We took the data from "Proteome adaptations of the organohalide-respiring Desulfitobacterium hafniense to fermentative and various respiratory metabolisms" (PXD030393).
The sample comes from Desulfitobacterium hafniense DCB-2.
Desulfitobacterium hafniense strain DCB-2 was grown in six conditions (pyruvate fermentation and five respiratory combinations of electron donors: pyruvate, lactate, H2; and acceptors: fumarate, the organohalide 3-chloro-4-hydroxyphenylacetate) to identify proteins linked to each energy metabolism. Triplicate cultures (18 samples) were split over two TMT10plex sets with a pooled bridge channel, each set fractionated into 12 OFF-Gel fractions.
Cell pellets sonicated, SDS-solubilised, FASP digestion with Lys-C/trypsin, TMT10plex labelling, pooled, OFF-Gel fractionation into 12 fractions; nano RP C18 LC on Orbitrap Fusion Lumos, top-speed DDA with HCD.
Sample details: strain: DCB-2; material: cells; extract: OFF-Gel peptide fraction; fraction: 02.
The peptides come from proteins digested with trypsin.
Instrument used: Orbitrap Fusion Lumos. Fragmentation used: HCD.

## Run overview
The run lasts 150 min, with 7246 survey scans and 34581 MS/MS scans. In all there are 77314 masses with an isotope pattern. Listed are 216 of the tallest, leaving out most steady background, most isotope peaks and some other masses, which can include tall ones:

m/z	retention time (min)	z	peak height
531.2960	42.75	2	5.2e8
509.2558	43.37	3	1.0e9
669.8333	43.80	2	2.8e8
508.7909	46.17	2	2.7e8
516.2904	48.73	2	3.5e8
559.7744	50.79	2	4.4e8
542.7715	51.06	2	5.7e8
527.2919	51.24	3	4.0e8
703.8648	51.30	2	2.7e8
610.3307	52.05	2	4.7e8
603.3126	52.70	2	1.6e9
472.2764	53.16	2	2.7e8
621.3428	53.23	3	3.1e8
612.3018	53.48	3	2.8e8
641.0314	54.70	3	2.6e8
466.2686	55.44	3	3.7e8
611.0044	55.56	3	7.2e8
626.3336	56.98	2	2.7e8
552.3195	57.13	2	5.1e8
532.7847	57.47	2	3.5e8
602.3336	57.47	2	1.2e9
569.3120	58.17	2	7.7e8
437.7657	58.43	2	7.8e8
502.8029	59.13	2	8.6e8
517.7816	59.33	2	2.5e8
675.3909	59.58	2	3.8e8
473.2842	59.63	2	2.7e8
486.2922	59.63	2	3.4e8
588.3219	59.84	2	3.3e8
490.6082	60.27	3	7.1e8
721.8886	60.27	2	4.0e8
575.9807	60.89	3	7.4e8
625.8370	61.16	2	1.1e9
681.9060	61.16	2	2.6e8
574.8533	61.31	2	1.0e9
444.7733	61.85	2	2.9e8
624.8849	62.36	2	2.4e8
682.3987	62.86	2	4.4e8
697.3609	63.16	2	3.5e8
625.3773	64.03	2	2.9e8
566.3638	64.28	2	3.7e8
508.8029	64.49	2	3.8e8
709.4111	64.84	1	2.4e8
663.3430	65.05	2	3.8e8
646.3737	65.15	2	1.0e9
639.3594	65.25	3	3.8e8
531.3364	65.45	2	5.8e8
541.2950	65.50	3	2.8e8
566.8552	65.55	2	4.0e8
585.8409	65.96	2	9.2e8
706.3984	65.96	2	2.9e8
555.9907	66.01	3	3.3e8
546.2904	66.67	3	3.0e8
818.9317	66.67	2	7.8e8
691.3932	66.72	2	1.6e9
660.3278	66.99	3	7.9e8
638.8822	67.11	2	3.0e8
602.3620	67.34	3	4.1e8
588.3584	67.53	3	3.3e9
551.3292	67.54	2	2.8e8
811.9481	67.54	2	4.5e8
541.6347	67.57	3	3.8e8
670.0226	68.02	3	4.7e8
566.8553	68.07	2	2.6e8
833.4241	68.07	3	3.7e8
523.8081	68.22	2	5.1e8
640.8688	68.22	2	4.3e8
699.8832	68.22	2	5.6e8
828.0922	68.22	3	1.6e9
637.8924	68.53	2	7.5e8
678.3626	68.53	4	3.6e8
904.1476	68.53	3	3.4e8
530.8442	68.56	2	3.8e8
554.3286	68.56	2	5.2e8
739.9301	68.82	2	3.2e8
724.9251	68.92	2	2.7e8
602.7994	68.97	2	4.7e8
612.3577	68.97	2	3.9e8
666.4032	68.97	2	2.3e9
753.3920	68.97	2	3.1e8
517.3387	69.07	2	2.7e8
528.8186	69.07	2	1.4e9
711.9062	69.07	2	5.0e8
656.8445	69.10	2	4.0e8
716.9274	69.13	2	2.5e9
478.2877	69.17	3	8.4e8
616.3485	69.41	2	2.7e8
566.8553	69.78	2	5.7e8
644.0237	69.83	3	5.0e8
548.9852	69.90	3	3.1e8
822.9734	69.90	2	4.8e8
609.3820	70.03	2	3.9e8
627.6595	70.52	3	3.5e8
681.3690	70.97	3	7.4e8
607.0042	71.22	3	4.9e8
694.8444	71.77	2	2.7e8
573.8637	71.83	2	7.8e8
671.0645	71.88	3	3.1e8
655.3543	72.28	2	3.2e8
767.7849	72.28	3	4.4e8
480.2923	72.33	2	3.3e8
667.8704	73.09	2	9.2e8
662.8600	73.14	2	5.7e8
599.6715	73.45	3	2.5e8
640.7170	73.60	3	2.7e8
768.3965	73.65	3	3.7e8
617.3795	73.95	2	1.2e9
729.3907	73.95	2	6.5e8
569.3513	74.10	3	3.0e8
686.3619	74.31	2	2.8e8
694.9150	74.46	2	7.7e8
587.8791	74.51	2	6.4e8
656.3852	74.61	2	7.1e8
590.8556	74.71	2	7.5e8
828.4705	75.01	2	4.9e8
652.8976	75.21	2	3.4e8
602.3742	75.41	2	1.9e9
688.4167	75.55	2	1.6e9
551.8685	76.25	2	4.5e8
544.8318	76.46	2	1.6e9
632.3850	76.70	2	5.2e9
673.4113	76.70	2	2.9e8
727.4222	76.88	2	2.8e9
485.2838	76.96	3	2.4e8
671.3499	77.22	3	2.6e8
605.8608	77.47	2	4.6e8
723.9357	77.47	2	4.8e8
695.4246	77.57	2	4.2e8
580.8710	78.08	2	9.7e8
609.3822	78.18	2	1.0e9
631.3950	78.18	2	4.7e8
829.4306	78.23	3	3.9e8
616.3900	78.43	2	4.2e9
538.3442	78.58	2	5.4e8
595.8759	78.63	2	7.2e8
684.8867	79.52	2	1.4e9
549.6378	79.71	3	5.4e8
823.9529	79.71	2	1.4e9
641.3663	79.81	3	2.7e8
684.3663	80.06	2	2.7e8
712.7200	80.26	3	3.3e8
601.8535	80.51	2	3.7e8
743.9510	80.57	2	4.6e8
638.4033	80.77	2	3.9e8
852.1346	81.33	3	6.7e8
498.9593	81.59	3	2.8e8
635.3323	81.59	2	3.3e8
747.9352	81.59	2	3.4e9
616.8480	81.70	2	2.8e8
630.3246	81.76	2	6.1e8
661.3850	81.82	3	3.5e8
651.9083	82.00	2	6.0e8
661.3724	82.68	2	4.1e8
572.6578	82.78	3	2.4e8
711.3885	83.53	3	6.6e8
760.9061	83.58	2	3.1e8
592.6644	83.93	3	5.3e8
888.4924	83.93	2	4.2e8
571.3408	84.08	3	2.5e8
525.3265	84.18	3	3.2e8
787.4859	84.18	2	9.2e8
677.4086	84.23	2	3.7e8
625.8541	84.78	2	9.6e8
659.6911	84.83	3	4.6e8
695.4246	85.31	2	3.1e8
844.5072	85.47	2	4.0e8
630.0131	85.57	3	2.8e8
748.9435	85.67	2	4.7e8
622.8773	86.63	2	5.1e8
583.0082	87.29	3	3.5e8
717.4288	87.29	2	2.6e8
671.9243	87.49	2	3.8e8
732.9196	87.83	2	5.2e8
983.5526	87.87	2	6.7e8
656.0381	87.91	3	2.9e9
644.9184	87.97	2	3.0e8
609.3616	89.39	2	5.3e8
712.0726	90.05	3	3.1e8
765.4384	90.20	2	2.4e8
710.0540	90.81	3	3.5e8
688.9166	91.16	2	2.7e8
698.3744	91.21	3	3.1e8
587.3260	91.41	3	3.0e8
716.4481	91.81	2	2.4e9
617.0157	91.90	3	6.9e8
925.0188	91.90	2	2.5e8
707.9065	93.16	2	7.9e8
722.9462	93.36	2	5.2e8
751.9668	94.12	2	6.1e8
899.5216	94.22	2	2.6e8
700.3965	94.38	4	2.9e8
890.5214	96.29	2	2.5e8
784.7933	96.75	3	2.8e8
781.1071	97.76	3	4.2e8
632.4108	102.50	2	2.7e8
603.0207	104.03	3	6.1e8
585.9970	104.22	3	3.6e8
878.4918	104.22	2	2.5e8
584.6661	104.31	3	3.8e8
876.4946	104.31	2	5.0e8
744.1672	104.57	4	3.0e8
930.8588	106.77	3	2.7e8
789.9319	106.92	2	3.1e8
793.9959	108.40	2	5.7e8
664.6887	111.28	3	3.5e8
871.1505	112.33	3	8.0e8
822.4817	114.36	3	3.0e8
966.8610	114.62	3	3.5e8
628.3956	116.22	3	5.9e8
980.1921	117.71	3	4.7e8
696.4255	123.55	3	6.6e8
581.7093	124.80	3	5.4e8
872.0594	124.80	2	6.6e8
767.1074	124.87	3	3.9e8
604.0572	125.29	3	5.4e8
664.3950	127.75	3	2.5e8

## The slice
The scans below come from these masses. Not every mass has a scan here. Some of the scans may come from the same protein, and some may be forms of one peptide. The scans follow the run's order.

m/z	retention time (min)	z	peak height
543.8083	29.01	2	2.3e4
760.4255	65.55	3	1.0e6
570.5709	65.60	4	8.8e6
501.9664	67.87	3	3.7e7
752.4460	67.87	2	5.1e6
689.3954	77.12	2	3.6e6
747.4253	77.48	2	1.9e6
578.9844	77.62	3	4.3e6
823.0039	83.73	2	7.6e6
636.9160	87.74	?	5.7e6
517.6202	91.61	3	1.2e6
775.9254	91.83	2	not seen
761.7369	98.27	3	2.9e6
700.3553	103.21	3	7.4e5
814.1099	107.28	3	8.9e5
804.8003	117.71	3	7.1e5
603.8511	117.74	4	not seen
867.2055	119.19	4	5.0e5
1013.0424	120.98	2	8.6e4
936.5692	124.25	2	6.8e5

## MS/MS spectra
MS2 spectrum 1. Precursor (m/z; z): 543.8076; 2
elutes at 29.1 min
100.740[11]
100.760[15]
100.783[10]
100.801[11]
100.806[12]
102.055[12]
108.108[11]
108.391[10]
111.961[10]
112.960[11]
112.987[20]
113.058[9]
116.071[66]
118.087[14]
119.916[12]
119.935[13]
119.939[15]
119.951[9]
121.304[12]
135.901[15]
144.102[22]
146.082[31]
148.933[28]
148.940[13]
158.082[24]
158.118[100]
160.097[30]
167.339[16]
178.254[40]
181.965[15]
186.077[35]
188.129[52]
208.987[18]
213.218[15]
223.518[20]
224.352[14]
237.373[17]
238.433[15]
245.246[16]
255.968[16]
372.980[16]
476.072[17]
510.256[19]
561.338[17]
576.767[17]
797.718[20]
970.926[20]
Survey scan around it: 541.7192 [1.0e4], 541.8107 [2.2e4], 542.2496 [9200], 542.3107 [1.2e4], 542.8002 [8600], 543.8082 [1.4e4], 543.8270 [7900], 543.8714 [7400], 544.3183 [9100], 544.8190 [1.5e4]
Peptide: unassigned

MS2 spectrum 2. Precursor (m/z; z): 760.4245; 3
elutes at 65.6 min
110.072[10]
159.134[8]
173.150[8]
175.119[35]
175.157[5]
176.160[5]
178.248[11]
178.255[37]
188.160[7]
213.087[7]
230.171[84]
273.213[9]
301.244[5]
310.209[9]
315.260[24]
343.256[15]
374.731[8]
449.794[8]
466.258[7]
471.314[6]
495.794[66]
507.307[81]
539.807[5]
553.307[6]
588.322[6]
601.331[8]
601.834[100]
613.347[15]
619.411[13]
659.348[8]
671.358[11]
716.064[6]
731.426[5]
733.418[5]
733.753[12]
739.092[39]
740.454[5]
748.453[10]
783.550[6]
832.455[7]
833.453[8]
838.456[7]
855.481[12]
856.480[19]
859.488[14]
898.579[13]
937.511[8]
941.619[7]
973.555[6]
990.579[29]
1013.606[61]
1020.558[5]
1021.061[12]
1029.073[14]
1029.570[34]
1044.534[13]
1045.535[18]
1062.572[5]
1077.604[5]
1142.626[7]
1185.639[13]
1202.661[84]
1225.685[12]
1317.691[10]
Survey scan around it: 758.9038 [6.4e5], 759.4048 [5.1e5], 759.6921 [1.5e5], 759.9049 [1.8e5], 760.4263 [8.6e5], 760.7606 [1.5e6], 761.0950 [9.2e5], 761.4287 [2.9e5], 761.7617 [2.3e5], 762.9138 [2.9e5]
Peptide: [+229.1629]-LM[+15.9949]K[+229.1629]DDPDLEESK[+229.1629]R (confidence 99%)
Source protein: Polyprenyl synthetase (Dhaf_3364, B8G2N2)
Fragment assignments:
175.119 y1
213.087 internal DP
230.171 intact tag
310.209 y3++
315.260 a1
343.256 b1
374.731 y4++
495.794 y6++
553.307 y7++
588.322 internal K[+229.1629]DD
601.834 y8++
619.411 y3
659.348 y9++
731.426 y4-NH3
739.092 p-CH4SO+++
748.453 y4
783.550 b3-CH4SO
859.488 y5-H2O
898.579 b4-CH4SO
973.555 y6-NH3
990.579 y6
1013.606 b5-CH4SO
1077.604 b5
1185.639 y8-NH3
1202.661 y8
1225.685 b7-CH4SO
1317.691 y9

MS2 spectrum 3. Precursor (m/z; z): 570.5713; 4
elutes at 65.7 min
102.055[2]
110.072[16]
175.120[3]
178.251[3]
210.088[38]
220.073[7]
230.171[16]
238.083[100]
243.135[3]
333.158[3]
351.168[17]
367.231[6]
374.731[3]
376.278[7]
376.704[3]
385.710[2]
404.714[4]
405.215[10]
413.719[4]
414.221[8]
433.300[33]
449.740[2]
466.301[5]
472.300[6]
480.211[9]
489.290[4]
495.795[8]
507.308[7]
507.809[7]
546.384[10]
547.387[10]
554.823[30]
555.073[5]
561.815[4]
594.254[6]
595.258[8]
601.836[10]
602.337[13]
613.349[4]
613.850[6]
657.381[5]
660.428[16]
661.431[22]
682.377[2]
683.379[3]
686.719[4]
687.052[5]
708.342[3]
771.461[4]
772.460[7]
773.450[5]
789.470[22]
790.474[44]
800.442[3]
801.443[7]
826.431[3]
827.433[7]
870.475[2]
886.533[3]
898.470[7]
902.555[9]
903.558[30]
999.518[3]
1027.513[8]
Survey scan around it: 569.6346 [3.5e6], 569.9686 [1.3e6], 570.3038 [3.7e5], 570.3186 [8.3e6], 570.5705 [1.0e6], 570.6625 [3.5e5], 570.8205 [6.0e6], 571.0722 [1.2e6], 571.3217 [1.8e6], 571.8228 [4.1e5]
Same neutral mass as scan 2, in a different charge state and at about the same time. Recurring here: scan 2's y1, y4++, y6++ and y8++.
Peptide: [+229.1629]-LM[+15.9949]K[+229.1629]DDPDLEESK[+229.1629]R (confidence 90%)
Source protein: Polyprenyl synthetase (Dhaf_3364, B8G2N2)
Fragment assignments:
102.055 imm. E
175.120 y1
230.171 intact tag
374.731 y4++
495.795 y6++
601.836 y8++
602.337 y8++ isotope
708.342 y10-NH3++

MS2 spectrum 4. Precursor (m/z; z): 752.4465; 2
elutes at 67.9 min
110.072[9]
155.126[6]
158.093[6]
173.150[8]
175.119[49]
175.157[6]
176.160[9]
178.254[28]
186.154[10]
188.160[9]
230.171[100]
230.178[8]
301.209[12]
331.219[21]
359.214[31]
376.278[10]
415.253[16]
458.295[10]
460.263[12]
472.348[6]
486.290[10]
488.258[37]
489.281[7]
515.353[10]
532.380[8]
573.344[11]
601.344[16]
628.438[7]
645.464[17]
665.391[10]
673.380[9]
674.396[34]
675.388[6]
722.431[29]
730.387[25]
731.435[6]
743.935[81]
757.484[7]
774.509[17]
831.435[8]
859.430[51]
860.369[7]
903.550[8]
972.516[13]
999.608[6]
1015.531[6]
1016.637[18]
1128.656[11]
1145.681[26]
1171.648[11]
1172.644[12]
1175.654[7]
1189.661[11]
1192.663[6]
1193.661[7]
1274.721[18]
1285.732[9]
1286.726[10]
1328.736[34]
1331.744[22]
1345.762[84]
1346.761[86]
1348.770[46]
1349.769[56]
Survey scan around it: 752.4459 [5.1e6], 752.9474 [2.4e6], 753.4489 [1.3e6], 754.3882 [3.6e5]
Peptide: [+229.1629]-EELEEIK[+229.1629]R (confidence 99%)
Source protein: Polyprenyl synthetase (Dhaf_3364, B8G2N2)
Fragment assignments:
158.093 y1-NH3
175.119 y1
230.171 intact tag
331.219 a1
359.214 b1
460.263 a2
488.258 b2
515.353 y2-NH3
532.380 y2
573.344 y7++
601.344 b3
628.438 y3-NH3
645.464 y3
665.391 b7++
730.387 b4
743.935 p-NH3++
757.484 y4-NH3
774.509 y4
831.435 a5
859.430 b5
903.550 y5
972.516 b6
999.608 y6-NH3
1016.637 y6
1128.656 y7-NH3
1145.681 y7

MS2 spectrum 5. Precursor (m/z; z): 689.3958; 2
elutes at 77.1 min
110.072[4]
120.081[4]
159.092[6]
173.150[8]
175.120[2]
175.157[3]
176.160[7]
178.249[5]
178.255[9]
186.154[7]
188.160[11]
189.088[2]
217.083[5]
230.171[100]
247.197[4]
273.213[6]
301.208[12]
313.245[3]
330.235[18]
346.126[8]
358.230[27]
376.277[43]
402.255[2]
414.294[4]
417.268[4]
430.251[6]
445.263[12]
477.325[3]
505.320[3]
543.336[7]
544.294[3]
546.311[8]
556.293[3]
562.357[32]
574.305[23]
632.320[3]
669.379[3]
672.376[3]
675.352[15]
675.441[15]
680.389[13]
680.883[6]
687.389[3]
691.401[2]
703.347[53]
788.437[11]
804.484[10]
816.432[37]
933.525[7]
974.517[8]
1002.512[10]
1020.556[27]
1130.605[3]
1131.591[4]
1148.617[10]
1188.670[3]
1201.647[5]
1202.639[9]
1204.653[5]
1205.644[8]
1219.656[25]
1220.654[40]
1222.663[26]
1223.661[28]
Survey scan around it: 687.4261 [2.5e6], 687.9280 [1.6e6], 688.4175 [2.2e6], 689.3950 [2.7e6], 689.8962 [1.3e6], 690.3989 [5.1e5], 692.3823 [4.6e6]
Peptide: [+229.1629]-QSEELWK[+229.1629] (confidence 99%)
Source protein: Uncharacterized protein (Dhaf_3547, B8FQA4)
Fragment assignments:
159.092 imm. W
189.088 internal SE-CO
217.083 internal SE
230.171 intact tag
330.235 a1
346.126 internal SEE
358.230 b1
376.277 y1
417.268 a2
445.263 b2
546.311 a3
556.293 b3-H2O
562.357 y2
574.305 b3
675.352 a4
675.441 y3
680.389 p-H2O++
680.883 p-NH3++
703.347 b4
788.437 a5
804.484 y4
816.432 b5
933.525 y5
974.517 a6
1002.512 b6
1020.556 y6

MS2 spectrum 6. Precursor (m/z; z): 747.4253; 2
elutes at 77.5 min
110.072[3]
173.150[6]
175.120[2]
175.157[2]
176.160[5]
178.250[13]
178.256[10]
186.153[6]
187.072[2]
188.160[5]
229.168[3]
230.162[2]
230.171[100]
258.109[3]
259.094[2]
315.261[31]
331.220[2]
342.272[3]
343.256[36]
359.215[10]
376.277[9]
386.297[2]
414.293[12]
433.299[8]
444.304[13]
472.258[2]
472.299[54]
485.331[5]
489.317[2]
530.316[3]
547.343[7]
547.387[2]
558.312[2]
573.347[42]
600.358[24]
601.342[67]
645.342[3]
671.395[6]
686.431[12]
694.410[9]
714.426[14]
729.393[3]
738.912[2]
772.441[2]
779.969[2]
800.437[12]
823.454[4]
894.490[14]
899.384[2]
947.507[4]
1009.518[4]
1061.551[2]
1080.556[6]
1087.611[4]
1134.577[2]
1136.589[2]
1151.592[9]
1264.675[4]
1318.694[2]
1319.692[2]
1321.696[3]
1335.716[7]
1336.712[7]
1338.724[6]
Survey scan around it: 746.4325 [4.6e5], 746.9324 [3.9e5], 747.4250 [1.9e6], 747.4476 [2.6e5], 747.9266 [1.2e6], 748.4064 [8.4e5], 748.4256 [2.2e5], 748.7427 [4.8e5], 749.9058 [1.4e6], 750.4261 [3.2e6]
Peptide: [+229.1629]-IAADAEFNGK[+229.1629] (confidence 99%)
Source protein: Polymer-forming cytoskeletal protein (Dhaf_4436, B8FVN9)
Fragment assignments:
230.171 intact tag
258.109 internal AAD
315.261 a1
343.256 b1
376.277 y1
386.297 a2
414.293 b2
433.299 y2
485.331 b3
530.316 y3-NH3
547.343 y3
600.358 b4
671.395 b5
694.410 y4
738.912 p-NH3++
772.441 a6
800.437 b6
823.454 y5
894.490 y6
947.507 b7
1009.518 y7
1061.551 b8
1080.556 y8
1134.577 y9-NH3
1151.592 y9

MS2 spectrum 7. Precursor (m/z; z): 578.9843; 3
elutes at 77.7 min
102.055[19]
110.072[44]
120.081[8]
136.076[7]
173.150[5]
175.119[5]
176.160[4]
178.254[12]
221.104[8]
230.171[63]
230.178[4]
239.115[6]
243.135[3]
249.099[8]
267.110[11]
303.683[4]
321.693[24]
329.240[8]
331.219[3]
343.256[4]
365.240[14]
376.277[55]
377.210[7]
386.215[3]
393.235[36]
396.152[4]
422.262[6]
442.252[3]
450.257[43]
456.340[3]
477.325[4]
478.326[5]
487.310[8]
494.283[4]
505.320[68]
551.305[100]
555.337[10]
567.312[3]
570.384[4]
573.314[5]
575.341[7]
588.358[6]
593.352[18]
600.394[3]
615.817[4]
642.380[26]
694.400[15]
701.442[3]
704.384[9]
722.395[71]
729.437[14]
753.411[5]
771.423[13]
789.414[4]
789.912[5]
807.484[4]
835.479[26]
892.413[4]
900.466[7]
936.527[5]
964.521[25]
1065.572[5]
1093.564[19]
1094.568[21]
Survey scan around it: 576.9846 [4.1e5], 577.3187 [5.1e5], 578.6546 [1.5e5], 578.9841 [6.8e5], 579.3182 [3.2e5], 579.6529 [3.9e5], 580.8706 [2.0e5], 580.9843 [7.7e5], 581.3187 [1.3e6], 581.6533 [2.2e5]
Peptide: [+229.1629]-YLSELEEHEK[+229.1629] (confidence 99%)
Source protein: histidine kinase (Dhaf_1231, B8G173)
Fragment assignments:
102.055 imm. E
110.072 imm. H
136.076 imm. Y
230.171 intact tag
239.115 internal EH-CO
243.135 internal EL
249.099 internal EH-H2O
267.110 internal EH
321.693 y3++
365.240 a1
376.277 y1
377.210 y4-H2O++
386.215 y4++
393.235 b1
396.152 internal EEH
478.326 a2
487.310 y2-H2O
505.320 y2
573.314 p-NH3+++
575.341 b3-H2O
593.352 b3
615.817 b8++
642.380 y3
694.400 a4
704.384 b4-H2O
722.395 b4
753.411 y4-H2O
771.423 y4
807.484 a5
835.479 b5
900.466 y5
936.527 a6
964.521 b6
1065.572 a7
1093.564 b7
1094.568 b7 isotope

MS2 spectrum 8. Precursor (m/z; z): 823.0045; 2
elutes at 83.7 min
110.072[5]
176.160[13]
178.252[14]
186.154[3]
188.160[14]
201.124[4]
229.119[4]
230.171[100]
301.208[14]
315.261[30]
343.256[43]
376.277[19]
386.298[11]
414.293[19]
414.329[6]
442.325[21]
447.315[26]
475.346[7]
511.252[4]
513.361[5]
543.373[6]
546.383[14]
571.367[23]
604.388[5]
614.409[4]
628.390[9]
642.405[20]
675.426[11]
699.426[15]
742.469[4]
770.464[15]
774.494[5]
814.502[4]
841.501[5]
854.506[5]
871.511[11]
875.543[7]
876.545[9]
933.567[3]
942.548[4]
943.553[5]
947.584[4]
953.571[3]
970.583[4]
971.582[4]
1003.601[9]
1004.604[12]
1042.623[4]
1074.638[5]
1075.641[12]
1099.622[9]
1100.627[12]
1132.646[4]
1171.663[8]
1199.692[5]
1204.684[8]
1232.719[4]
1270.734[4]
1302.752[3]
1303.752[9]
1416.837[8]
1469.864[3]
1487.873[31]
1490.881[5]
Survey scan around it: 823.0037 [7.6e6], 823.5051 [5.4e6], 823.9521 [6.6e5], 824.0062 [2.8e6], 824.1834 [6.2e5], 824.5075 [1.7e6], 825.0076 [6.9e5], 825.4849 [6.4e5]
Peptide: [+229.1629]-IVQEALTN[+0.9840]VAK[+229.1629] (confidence 80%); or [+229.1629]-IVQEATLN[+0.9840]VAK[+229.1629] (confidence 10%); or [+229.1629]-IVEQALTN[+0.9840]VAK[+229.1629] (confidence 5%)
The order of two neighbouring residues is in doubt.
Source protein: histidine kinase (Dhaf_1231, B8G173), if the peptide is right
Fragment assignments under the best match:
230.171 intact tag
315.261 a1
343.256 b1
376.277 y1
414.329 a2
442.325 b2
447.315 y2
546.383 y3
699.426 b4
742.469 a5
770.464 b5
875.543 y6
1099.622 b8
1100.627 b8 isotope
1302.752 y10

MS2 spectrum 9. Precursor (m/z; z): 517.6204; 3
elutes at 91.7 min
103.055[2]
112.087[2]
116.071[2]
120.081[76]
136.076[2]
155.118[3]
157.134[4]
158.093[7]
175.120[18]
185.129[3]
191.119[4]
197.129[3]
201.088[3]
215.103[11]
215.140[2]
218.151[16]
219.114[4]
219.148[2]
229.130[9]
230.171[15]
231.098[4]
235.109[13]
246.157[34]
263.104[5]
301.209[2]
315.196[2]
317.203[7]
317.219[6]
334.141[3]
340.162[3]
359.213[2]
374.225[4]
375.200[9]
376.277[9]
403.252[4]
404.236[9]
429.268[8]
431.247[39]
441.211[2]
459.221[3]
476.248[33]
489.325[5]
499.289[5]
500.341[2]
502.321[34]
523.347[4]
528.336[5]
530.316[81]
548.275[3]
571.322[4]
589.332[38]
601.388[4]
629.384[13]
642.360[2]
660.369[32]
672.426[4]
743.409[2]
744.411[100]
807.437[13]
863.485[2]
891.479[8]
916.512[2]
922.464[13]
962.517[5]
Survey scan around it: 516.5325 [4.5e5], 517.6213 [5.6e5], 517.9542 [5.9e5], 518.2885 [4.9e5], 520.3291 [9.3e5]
Peptide: [+229.1629]-SGGVVDFALTEAR (confidence 99%)
Source protein: Polyprenyl synthetase (Dhaf_3364, B8G2N2)
Fragment assignments:
112.087 imm. R-NH3
120.081 imm. F
157.134 internal AL-CO
158.093 y1-NH3
175.120 y1
185.129 internal AL
191.119 internal FA-CO
197.129 internal LT-H2O
201.088 internal EA
215.103 internal VD
215.140 internal LT
219.114 internal FA
229.130 y2-NH3
230.171 intact tag
231.098 internal TE
235.109 internal DF-CO
246.157 y2
263.104 internal DF
317.203 b1
334.141 internal DFA
374.225 b2
375.200 y3
403.252 a3
431.247 b3
459.221 y4-NH3
476.248 y4
502.321 a4
530.316 b4
571.322 y5-H2O
589.332 y5
601.388 a5
629.384 b5
642.360 y6-H2O
660.369 y6
744.411 b6
807.437 y7
863.485 a7
891.479 b7
922.464 y8
962.517 b8

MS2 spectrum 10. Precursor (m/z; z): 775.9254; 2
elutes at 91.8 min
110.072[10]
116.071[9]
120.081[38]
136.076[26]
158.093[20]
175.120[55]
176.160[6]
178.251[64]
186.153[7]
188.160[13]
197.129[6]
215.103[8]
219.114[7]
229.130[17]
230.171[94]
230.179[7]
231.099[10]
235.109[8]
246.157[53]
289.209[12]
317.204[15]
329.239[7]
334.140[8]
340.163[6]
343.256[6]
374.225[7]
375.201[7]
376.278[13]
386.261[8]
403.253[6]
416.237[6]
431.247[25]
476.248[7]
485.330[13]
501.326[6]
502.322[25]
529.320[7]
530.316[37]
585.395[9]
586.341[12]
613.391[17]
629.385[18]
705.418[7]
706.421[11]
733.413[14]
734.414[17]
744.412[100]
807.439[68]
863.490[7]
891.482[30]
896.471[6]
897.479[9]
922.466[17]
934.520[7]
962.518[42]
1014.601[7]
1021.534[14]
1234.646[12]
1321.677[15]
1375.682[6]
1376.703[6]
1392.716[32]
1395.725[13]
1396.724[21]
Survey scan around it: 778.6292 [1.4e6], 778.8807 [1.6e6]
The same neutral mass as scan 9, at another charge and at about the same time. Recurring here: scan 9's b7, b8, y1, y2, y3, y4, y7 and y8.
Peptide: [+229.1629]-SGGVVDFALTEAR (confidence 99%)
Source protein: Polyprenyl synthetase (Dhaf_3364, B8G2N2)
Fragment assignments:
120.081 imm. F
158.093 y1-NH3
175.120 y1
215.103 internal VD
219.114 internal FA
229.130 y2-NH3
230.171 intact tag
231.099 internal TE
246.157 y2
289.209 a1
317.204 b1
334.140 internal DFA
374.225 b2
375.201 y3
403.253 a3
431.247 b3
476.248 y4
502.322 a4
530.316 b4
629.385 b5
744.412 b6
807.439 y7
863.490 a7
891.482 b7
922.466 y8
934.520 a8
962.518 b8
1021.534 y9
1234.646 y12

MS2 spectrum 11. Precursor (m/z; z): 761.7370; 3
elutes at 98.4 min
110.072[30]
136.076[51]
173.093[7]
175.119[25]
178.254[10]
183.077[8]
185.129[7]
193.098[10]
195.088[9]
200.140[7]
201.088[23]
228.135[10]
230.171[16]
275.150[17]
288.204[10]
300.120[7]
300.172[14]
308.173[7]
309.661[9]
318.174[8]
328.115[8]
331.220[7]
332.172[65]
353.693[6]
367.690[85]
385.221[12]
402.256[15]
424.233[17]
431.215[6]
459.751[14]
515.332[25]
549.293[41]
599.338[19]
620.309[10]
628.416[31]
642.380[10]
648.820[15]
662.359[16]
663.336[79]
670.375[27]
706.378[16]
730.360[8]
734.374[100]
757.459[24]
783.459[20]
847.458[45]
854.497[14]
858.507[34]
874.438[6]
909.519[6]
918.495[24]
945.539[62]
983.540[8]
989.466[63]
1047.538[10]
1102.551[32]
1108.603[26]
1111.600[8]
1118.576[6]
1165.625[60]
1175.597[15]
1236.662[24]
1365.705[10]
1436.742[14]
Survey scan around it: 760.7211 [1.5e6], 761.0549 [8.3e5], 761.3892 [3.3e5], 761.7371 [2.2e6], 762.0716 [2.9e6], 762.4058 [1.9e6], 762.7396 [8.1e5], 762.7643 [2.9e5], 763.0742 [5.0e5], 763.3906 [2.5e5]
Peptide: [+229.1629]-TAM[+15.9949]NALAEAGYSTEIINIR (confidence 99%)
Source protein: NADPH-dependent FMN reductase (Dhaf_2817, B8FXC2)
Fragment assignments:
136.076 imm. Y
173.093 internal AE-CO
175.119 y1
183.077 internal AE-H2O
185.129 internal AL
200.140 internal IN-CO
201.088 internal AE
228.135 internal IN
230.171 intact tag
288.204 y2
331.220 b1
385.221 y3-NH3
402.256 b2
431.215 internal STEI
515.332 y4
549.293 b3
599.338 b4-CH4SO
628.416 y5
663.336 b4
670.375 b5-CH4SO
706.378 a5
734.374 b5
757.459 y6
783.459 b6-CH4SO
847.458 b6
854.497 b7-CH4SO
858.507 y7
918.495 b7
945.539 y8
983.540 b8-CH4SO
1047.538 b8
1108.603 y9
1111.600 b10-CH4SO
1118.576 b9
1165.625 y10
1175.597 b10
1236.662 y11
1365.705 y12
1436.742 y13

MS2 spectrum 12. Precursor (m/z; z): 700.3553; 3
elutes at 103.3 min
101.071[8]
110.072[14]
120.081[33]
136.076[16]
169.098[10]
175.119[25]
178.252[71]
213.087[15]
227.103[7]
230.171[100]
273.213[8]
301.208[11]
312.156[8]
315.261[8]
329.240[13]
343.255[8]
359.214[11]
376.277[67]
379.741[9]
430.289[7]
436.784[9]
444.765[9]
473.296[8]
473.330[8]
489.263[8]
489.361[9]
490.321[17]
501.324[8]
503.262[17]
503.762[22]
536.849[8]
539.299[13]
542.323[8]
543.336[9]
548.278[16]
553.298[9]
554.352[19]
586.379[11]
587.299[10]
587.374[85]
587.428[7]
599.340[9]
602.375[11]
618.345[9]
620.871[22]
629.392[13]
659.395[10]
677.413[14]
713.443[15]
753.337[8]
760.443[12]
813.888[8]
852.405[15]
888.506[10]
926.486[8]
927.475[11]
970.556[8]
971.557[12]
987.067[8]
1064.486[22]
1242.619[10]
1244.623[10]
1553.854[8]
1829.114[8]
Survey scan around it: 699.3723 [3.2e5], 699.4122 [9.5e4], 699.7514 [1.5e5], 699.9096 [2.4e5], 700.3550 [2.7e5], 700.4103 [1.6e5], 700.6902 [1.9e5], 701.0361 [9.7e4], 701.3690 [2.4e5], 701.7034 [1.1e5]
Peptide: [+229.1629]-LSTAGTQFPDVFAC[+57.0215]AER (confidence 99%)
Source protein: NADPH-dependent FMN reductase (Dhaf_2817, B8FXC2)
Fragment assignments:
101.071 imm. Q
120.081 imm. F
175.119 y1
230.171 intact tag
315.261 a1
343.255 b1
430.289 b2
602.375 b4
659.395 b5
753.337 y6
760.443 b6
852.405 y7
888.506 b7
1064.486 y9

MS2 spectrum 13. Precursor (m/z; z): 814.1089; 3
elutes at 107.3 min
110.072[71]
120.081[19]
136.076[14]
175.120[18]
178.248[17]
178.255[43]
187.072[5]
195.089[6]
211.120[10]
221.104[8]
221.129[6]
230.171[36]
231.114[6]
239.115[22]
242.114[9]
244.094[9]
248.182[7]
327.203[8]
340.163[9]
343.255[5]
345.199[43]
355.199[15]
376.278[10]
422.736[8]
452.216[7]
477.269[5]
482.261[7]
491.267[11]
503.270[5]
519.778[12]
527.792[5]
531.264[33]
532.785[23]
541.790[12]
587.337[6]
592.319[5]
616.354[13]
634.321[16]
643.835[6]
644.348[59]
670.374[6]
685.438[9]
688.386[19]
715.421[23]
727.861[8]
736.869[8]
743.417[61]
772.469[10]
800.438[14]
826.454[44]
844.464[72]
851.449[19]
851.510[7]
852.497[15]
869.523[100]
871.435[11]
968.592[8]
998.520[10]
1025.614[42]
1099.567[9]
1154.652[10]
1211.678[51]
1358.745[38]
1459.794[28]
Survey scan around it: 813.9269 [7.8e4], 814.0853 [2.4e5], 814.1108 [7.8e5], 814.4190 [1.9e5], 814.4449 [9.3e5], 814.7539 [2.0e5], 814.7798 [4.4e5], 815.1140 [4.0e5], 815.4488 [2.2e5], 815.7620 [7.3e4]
Peptide: [+229.1629]-N[+0.9840]GELVTHTFGEGVPSGLLNLR (confidence 99%)
Source protein: histidine kinase (Dhaf_1231, B8G173)
Fragment assignments:
110.072 imm. H
120.081 imm. F
175.120 y1
187.072 internal GE
211.120 internal TH-CO
221.104 internal TH-H2O
230.171 intact tag
239.115 internal TH
242.114 internal PSG
244.094 internal GEG
340.163 internal THT
345.199 b1
355.199 internal PSGL
482.261 b7-H2O++
491.267 b7++
503.270 a3
531.264 b3
532.785 b8-H2O++
541.790 b8++
616.354 a4
643.835 b10++
644.348 b4
685.438 y6
715.421 a5
727.861 b12-H2O++
736.869 b12++
743.417 b5
772.469 y7
826.454 b6-H2O
844.464 b6
851.510 y8-H2O
852.497 y8-NH3
869.523 y8
968.592 y9
1025.614 y10
1154.652 y11
1211.678 y12
1358.745 y13
1459.794 y14

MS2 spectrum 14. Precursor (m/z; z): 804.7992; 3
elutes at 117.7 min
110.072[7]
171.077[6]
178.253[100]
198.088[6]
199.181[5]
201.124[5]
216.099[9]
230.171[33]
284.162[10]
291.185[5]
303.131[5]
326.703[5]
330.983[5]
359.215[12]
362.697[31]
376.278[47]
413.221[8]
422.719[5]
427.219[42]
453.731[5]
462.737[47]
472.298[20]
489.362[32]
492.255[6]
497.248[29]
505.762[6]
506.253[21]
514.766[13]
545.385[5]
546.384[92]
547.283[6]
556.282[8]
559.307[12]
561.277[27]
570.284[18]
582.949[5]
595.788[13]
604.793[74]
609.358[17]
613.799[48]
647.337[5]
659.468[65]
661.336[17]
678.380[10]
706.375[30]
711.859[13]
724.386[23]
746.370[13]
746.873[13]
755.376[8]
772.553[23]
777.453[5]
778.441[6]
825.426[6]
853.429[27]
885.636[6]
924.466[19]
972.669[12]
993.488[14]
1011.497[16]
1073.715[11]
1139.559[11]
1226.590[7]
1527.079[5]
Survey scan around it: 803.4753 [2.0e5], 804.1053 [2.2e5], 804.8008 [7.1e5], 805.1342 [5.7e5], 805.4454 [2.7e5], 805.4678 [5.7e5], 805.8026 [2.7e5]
Peptide: [+229.1629]-ELHDEASQSLTSLILGLK[+229.1629] (confidence 99%)
Source protein: histidine kinase (Dhaf_1231, B8G173)
Fragment assignments:
110.072 imm. H
198.088 internal SQ-H2O
201.124 internal SL
216.099 internal SQ
230.171 intact tag
303.131 internal SQS
359.215 b1
362.697 b4++
376.278 y1
427.219 b5++
453.731 b6-H2O++
462.737 b6++
472.298 b2
489.362 y2
497.248 b7-H2O++
506.253 b7++
546.384 y3
561.277 b8-H2O++
570.284 b8++
604.793 b9-H2O++
609.358 b3
613.799 b9++
659.468 y4
661.336 b10-H2O++
706.375 b4-H2O
711.859 b11-H2O++
724.386 b4
755.376 b12-H2O++
772.553 y5
853.429 b5
885.636 y6
924.466 b6
972.669 y7
993.488 b7-H2O
1011.497 b7
1073.715 y8
1139.559 b8
1226.590 b9

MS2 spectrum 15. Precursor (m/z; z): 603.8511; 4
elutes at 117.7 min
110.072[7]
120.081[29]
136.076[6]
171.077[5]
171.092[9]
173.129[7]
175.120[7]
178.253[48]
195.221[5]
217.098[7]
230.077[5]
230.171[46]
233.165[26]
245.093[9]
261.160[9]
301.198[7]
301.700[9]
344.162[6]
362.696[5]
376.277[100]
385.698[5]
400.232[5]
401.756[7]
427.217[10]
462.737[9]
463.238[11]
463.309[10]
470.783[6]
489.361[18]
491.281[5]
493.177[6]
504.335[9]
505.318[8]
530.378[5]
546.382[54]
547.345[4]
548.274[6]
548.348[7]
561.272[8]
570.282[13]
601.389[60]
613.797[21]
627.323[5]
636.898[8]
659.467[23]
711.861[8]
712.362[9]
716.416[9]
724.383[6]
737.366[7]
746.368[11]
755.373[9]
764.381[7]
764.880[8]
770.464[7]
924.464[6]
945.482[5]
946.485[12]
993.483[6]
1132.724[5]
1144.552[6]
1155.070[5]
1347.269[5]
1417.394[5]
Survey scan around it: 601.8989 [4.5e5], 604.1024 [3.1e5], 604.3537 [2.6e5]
The same neutral mass as scan 14, at another charge and at about the same time. The peaks in common include scan 14's b6, b6++, b8++, b9++, y1, y2, y3 and y4.
Peptide: [+229.1629]-ELHDEASQSLTSLILGLK[+229.1629] (confidence 99%)
Source protein: histidine kinase (Dhaf_1231, B8G173)
Fragment assignments:
110.072 imm. H
230.171 intact tag
362.696 b4++
376.277 y1
427.217 b5++
462.737 b6++
463.238 b6++ isotope
489.361 y2
546.382 y3
561.272 b8-H2O++
570.282 b8++
613.797 b9++
659.467 y4
711.861 b11-H2O++
712.362 b11-H2O++ isotope
724.383 b4
755.373 b12-H2O++
764.381 b12++
764.880 b12++ isotope
924.464 b6
993.483 b7-H2O

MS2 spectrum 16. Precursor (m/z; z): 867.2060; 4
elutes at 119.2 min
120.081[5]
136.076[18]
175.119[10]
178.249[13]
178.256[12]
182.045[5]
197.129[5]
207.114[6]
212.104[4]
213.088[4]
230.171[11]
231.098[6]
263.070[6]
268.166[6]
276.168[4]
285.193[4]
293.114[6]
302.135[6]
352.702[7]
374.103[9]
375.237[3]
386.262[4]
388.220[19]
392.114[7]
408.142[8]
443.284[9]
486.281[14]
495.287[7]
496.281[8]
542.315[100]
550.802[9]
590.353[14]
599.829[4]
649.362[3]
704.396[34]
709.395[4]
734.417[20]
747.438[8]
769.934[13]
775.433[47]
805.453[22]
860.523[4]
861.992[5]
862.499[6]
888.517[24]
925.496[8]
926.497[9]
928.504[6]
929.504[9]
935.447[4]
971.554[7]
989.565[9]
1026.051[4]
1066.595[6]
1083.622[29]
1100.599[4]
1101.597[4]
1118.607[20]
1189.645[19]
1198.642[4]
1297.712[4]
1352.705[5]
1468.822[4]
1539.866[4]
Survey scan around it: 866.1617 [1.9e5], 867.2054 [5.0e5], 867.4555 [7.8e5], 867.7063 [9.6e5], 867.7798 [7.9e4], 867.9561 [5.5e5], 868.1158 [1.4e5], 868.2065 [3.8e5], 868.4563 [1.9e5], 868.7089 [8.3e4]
Peptide: unassigned

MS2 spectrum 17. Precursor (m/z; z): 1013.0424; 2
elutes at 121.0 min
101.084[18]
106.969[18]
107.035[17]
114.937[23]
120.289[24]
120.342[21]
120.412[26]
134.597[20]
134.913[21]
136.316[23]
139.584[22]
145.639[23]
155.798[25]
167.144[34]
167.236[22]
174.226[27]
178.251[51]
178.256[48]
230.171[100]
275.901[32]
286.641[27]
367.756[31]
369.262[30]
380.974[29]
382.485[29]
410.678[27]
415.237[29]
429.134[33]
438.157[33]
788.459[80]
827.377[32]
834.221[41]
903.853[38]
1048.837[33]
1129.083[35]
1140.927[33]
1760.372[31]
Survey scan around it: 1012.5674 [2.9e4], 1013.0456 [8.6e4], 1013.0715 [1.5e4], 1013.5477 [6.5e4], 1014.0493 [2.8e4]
Peptide: no reliable match

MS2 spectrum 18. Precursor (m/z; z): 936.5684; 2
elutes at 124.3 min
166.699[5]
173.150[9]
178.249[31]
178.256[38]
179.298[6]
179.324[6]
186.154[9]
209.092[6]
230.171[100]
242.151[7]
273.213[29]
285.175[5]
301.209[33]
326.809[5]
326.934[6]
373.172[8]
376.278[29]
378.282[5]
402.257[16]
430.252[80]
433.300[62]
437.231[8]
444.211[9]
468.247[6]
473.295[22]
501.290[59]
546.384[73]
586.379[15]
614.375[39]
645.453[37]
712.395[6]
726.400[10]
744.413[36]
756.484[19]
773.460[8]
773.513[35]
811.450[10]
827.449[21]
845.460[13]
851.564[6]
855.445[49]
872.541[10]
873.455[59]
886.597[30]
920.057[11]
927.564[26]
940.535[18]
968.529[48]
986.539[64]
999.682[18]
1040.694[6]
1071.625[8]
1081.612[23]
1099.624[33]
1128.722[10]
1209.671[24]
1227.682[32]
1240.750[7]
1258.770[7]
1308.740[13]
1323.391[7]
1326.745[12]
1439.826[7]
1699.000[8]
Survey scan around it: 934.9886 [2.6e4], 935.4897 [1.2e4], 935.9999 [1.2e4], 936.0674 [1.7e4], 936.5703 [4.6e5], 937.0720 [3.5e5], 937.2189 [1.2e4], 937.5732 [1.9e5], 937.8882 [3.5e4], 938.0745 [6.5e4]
Peptide: unknown

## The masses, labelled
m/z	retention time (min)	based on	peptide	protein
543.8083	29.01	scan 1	no label	-
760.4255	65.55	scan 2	[+229.1629]-LM[+15.9949]K[+229.1629]DDPDLEESK[+229.1629]R	Polyprenyl synthetase (B8G2N2)
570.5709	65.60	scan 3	[+229.1629]-LM[+15.9949]K[+229.1629]DDPDLEESK[+229.1629]R	Polyprenyl synthetase (B8G2N2)
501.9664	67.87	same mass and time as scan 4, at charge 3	[+229.1629]-EELEEIK[+229.1629]R	Polyprenyl synthetase (B8G2N2)
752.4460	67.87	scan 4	[+229.1629]-EELEEIK[+229.1629]R	Polyprenyl synthetase (B8G2N2)
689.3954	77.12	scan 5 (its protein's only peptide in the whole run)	[+229.1629]-QSEELWK[+229.1629]	Uncharacterized protein (B8FQA4) (rests on one peptide)
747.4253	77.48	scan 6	[+229.1629]-IAADAEFNGK[+229.1629]	Polymer-forming cytoskeletal protein (B8FVN9)
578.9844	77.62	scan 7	[+229.1629]-YLSELEEHEK[+229.1629]	histidine kinase (B8G173)
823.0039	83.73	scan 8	[+229.1629]-IVQEALTN[+0.9840]VAK[+229.1629] (uncertain)	histidine kinase (B8G173), if the peptide is right
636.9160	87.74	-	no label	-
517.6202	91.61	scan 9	[+229.1629]-SGGVVDFALTEAR	Polyprenyl synthetase (B8G2N2)
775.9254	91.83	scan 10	[+229.1629]-SGGVVDFALTEAR	Polyprenyl synthetase (B8G2N2)
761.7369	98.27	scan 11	[+229.1629]-TAM[+15.9949]NALAEAGYSTEIINIR	NADPH-dependent FMN reductase (B8FXC2)
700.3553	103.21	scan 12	[+229.1629]-LSTAGTQFPDVFAC[+57.0215]AER	NADPH-dependent FMN reductase (B8FXC2)
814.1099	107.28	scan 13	[+229.1629]-N[+0.9840]GELVTHTFGEGVPSGLLNLR	histidine kinase (B8G173)
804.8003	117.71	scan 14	[+229.1629]-ELHDEASQSLTSLILGLK[+229.1629]	histidine kinase (B8G173)
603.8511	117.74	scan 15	[+229.1629]-ELHDEASQSLTSLILGLK[+229.1629]	histidine kinase (B8G173)
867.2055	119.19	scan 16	no label	-
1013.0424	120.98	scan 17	no label	-
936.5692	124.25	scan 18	no label	-

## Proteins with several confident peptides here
- Scans 2, 3, 4, 9 and 10: 3 peptides of Polyprenyl synthetase (Dhaf_3364, B8G2N2). These scans cover residues 10-17, 83-95 and 204-216 of its 251 residues.
- Scans 7, 13, 14 and 15: 3 peptides of histidine kinase (Dhaf_1231, B8G173). These scans cover residues 101-121 and 286-313 of its 482 residues. Scan 8 may belong here too.
- Scans 11 and 12: 2 peptides of NADPH-dependent FMN reductase (Dhaf_2817, B8FXC2). These scans cover residues 24-42 and 130-146 of its 194 residues.